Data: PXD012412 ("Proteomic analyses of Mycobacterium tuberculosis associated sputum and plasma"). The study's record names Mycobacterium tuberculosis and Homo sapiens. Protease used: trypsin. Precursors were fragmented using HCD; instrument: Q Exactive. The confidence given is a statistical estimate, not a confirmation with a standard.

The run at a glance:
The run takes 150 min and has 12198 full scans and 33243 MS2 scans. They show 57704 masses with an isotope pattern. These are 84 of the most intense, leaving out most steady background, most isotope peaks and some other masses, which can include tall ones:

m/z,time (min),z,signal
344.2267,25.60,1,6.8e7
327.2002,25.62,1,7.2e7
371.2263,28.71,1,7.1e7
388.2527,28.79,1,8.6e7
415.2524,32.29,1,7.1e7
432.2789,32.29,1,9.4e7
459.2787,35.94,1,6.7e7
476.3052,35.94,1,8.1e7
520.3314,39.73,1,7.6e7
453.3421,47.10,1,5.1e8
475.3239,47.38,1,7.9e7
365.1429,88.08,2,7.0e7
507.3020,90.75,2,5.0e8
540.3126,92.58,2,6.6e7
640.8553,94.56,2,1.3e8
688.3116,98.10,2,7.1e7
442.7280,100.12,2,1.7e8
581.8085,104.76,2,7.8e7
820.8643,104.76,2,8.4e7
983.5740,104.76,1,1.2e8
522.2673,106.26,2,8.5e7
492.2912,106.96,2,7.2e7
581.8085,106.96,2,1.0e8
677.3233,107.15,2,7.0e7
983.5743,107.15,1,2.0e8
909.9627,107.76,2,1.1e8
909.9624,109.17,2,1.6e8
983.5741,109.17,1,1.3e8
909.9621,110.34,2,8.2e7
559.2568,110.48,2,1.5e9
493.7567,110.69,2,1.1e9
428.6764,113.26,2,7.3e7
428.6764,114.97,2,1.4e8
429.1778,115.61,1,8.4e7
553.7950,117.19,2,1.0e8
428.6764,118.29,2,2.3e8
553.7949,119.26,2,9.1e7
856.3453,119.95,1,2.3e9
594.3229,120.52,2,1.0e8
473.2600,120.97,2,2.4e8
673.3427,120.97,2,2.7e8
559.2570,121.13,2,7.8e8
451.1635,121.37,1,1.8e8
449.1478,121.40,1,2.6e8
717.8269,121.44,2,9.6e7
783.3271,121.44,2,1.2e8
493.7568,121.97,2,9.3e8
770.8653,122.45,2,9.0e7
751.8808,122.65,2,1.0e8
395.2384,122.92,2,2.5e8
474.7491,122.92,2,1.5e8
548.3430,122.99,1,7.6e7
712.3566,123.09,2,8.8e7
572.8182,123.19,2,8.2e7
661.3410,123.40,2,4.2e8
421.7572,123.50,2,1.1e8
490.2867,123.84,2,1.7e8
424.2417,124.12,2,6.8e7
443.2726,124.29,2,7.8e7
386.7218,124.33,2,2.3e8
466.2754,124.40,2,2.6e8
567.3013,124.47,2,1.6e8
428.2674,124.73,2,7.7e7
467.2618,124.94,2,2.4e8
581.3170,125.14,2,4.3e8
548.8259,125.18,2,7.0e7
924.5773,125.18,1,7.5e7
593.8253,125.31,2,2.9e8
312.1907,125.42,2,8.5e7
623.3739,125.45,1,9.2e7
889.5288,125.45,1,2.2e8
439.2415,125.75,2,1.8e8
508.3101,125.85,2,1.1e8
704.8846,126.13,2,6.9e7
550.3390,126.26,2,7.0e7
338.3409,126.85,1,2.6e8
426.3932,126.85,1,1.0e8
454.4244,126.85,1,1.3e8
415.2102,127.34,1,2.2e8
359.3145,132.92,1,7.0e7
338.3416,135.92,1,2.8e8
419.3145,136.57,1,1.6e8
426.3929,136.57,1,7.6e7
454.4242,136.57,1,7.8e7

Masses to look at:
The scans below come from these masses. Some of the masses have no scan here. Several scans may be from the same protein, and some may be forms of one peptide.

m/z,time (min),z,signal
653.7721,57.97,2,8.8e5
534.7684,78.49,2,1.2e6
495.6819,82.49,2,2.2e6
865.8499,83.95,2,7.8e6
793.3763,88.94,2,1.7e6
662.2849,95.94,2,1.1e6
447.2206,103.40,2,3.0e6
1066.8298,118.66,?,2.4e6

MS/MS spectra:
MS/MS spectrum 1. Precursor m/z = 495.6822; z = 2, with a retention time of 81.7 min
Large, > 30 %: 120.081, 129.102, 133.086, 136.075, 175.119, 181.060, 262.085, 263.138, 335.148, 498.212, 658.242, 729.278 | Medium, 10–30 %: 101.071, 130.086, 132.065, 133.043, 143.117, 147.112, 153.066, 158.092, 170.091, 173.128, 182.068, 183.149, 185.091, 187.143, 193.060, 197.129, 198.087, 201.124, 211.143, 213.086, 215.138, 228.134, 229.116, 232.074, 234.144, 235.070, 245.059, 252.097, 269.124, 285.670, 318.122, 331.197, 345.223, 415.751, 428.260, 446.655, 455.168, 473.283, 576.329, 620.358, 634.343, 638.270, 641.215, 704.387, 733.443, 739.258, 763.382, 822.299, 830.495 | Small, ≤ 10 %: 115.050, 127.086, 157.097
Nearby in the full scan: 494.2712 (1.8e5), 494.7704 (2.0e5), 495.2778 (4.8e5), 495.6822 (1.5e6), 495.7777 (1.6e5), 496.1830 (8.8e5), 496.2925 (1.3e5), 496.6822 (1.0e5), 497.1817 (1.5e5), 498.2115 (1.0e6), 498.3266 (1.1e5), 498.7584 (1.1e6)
Candidate peptides:
1. NM(+15.99)AC(+57.02)YC(+57.02)R, 99%
Peak identities:
C(cam) immonium	133.043
Y immonium	136.075
y_1-NH3	158.092
y_1	175.119
b_2-CH4SO	198.087
b_2-NH3	245.059
b_2	262.085
b_3-CH4SO	269.124
y_2-NH3	318.122
y_2	335.148
y_3	498.212
y_4-NH3	641.215
y_4	658.242
y_5	729.278

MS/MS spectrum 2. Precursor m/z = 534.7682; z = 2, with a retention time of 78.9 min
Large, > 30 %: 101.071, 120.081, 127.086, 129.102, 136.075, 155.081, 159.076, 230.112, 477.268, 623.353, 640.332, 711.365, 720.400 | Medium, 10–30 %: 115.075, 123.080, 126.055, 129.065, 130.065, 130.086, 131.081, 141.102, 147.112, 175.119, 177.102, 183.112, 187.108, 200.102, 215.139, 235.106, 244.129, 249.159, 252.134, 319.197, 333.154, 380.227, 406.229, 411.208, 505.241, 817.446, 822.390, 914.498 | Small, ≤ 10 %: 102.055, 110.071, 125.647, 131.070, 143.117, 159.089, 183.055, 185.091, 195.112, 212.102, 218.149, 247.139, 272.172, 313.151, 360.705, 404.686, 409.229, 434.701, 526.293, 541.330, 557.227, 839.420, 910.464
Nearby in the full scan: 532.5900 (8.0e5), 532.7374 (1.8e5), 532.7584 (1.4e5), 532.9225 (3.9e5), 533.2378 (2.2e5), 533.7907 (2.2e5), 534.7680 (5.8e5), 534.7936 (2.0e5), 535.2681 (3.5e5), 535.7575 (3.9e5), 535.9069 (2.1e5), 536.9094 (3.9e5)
Candidate peptides:
1. TGAQAYASTAK, 99%
Peak identities:
Q immonium	101.071
y_1-H2O	129.102
y_1-NH3	130.086
a_2	131.081
Y immonium	136.075
y_1	147.112
b_2	159.076
b_3-H2O	212.102
y_2	218.149
b_3	230.112
y_3	319.197
y_4	406.229
y_8-H2O++	411.208
y_5	477.268
y_6	640.332
y_7	711.365
y_8-NH3	822.390
y_8	839.420
y_9	910.464

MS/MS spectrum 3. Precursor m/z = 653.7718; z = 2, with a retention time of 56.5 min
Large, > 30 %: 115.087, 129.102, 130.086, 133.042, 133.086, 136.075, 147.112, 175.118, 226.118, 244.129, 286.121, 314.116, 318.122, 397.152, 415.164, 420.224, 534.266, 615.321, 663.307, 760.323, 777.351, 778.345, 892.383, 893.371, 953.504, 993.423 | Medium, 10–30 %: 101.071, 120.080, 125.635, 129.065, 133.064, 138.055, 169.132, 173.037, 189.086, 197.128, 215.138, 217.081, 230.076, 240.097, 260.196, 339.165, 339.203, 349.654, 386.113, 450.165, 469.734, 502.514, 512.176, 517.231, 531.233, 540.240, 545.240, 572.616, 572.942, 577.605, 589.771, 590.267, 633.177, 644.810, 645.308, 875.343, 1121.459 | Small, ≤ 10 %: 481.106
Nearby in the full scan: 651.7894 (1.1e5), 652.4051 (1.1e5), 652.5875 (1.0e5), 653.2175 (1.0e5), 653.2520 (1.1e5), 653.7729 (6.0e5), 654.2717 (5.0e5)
Candidate peptides: unidentified

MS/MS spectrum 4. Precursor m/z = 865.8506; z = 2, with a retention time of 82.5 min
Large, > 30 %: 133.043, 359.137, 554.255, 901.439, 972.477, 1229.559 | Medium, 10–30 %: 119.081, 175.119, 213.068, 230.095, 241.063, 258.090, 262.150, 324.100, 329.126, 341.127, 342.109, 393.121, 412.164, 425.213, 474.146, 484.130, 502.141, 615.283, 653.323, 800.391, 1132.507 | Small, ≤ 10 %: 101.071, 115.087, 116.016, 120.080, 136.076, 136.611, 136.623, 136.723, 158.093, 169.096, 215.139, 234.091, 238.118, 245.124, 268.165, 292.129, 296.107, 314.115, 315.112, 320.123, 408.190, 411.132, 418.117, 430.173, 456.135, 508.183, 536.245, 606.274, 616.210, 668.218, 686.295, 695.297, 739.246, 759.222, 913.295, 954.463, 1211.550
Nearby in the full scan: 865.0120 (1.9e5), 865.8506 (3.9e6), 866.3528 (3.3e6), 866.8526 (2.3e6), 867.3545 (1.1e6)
Candidate peptides:
1. C(+39.99)PTC(+57.02)PC(+57.02)ATFVEYSR, 75%
2. another sequence or form, 25%
Peak identities:
a_1	116.016
F immonium	120.080
C(cam) immonium	133.043
Y immonium	136.076
y_1-NH3	158.093
y_1	175.119
a_2	213.068
int. C(+57.02)P-CO	230.095
b_2	241.063
y_2-NH3	245.124
int. C(+57.02)P	258.090
y_2	262.150
a_3	314.115
b_3-H2O	324.100
int. PC(+57.02)A	329.126
int. PTC(+57.02)-H2O	341.127
b_3	342.109
int. PTC(+57.02)	359.137
y_3-NH3	408.190
int. C(+57.02)PC(+57.02)	418.117
y_3	425.213
int. PC(+57.02)AT	430.173
a_4	474.146
b_4-H2O	484.130
b_4	502.141
y_4-H2O	536.245
y_4	554.255
y_10-H2O++	606.274
y_10++	615.283
y_5	653.323
y_11-H2O++	686.295
y_11++	695.297
b_6	759.222
y_6	800.391
y_7	901.439
b_8-H2O	913.295
y_8-H2O	954.463
y_8	972.477
y_9	1132.507
y_10-H2O	1211.550
y_10	1229.559

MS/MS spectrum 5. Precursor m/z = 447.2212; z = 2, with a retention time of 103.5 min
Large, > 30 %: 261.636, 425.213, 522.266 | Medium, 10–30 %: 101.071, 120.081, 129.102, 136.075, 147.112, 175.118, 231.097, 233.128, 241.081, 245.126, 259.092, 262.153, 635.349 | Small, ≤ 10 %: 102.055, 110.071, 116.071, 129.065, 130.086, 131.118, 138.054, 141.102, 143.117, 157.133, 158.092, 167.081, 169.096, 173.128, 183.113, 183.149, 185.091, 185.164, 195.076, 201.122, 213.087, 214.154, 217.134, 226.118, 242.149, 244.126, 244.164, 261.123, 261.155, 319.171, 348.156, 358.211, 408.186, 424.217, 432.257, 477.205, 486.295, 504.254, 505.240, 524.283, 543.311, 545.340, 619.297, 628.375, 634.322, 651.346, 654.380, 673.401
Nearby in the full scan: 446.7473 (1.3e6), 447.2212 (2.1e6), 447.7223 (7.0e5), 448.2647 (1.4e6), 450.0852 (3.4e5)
Candidate peptides:
1. EELPYSR, 99%
Peak identities:
a_1	102.055
Y immonium	136.075
y_1-NH3	158.092
y_1	175.118
a_2	231.097
int. PY-CO	233.128
b_2-H2O	241.081
y_2-NH3	245.126
b_2	259.092
int. PY	261.123
y_4++	261.636
y_2	262.153
int. PYS	348.156
y_3-NH3	408.186
y_3	425.213
y_4-H2O	504.254
y_4-NH3	505.240
y_4	522.266
y_5	635.349

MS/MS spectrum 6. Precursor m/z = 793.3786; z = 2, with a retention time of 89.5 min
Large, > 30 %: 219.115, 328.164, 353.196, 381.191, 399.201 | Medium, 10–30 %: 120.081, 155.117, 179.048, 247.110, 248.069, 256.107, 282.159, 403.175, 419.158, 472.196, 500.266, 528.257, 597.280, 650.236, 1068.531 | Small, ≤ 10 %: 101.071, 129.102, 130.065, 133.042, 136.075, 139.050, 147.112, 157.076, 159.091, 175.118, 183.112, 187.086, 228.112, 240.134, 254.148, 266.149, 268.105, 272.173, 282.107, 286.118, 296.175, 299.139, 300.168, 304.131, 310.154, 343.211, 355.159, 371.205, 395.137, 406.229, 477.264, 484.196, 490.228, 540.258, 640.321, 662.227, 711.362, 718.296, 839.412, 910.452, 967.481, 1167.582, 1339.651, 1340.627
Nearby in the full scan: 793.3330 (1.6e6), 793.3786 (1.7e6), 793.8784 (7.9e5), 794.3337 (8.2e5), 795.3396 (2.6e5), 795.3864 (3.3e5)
Compared with scan 2, the neutral mass is about 517.22 Da heavier. Shared peaks include that scan's y_1, y_4, y_5, y_6, y_7, y_8 and y_9.
Candidate peptides:
1. M(+15.99)VGDVTGAQAYASTAK, 99%
Peak identities:
Q immonium	101.071
y_1-H2O	129.102
Y immonium	136.075
y_1	147.112
b_2-CH4SO	183.112
a_2	219.115
b_3-CH4SO	240.134
b_2	247.110
b_3-H2O	286.118
b_3	304.131
b_4-CH4SO	355.159
y_4	406.229
b_4	419.158
y_5	477.264
y_6	640.321
y_7	711.362
y_8	839.412
y_9	910.452
y_10	967.481
y_11	1068.531
y_12	1167.582
y_14	1339.651

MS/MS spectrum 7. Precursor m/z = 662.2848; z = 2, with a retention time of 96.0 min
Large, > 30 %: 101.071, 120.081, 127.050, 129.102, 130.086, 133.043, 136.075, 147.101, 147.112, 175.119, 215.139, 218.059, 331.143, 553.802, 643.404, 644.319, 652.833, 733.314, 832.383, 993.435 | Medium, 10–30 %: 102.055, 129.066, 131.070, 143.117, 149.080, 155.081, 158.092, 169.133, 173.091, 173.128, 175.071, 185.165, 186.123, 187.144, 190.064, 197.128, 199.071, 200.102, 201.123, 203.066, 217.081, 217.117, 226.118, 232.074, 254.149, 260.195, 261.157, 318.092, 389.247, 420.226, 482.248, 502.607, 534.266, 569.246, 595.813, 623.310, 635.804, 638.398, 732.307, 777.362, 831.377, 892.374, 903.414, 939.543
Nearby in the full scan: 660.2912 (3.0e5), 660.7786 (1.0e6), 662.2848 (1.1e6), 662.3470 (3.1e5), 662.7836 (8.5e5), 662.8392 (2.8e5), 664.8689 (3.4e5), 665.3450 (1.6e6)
Candidate peptides:
1. C(+57.02)GLTDNENC(+57.02)LK, 99%
Peak identities:
E immonium	102.055
y_1-H2O	129.102
y_1-NH3	130.086
a_1	133.043
y_1	147.112
a_2	190.064
b_2	218.059
y_2	260.195
b_3	331.143
y_3	420.226
y_4	534.266
y_6	777.362
y_7	892.374
y_8	993.435
Further peaks fit a co-eluting peptide: SDDTAVYYC(+57.02)AR (2+, m/z 660.78): y_1 175.119, b_2 203.066, b_3 318.092, y_4 569.246, y_5 732.307, y_6 831.377

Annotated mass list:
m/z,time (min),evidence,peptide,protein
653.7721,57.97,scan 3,unknown,-
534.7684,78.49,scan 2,TGAQAYASTAK,IFITM2 (or a close relative)
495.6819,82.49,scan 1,NM(+15.99)AC(+57.02)YC(+57.02)R,DEFA1
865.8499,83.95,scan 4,C(+39.99)PTC(+57.02)PC(+57.02)ATFVEYSR (uncertain),"MUC5B, if the peptide is right"
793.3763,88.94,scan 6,M(+15.99)VGDVTGAQAYASTAK,IFITM2 (or a close relative)
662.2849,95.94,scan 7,C(+57.02)GLTDNENC(+57.02)LK,MUC5B
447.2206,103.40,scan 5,EELPYSR,MUC5B
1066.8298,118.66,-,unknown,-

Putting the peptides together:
- Scans 2 and 6: 2 peptides of Interferon-induced transmembrane protein 2 (IFITM2, Q01629). These scans cover residues 88-103 of its 132 residues. Each could also come from a close relative.
- Scans 5 and 7: 2 peptides of Mucin-5B (MUC5B, Q9HC84). These scans cover residues 155-161 and 469-479 of its 5762 residues. Scan 4 may belong here too.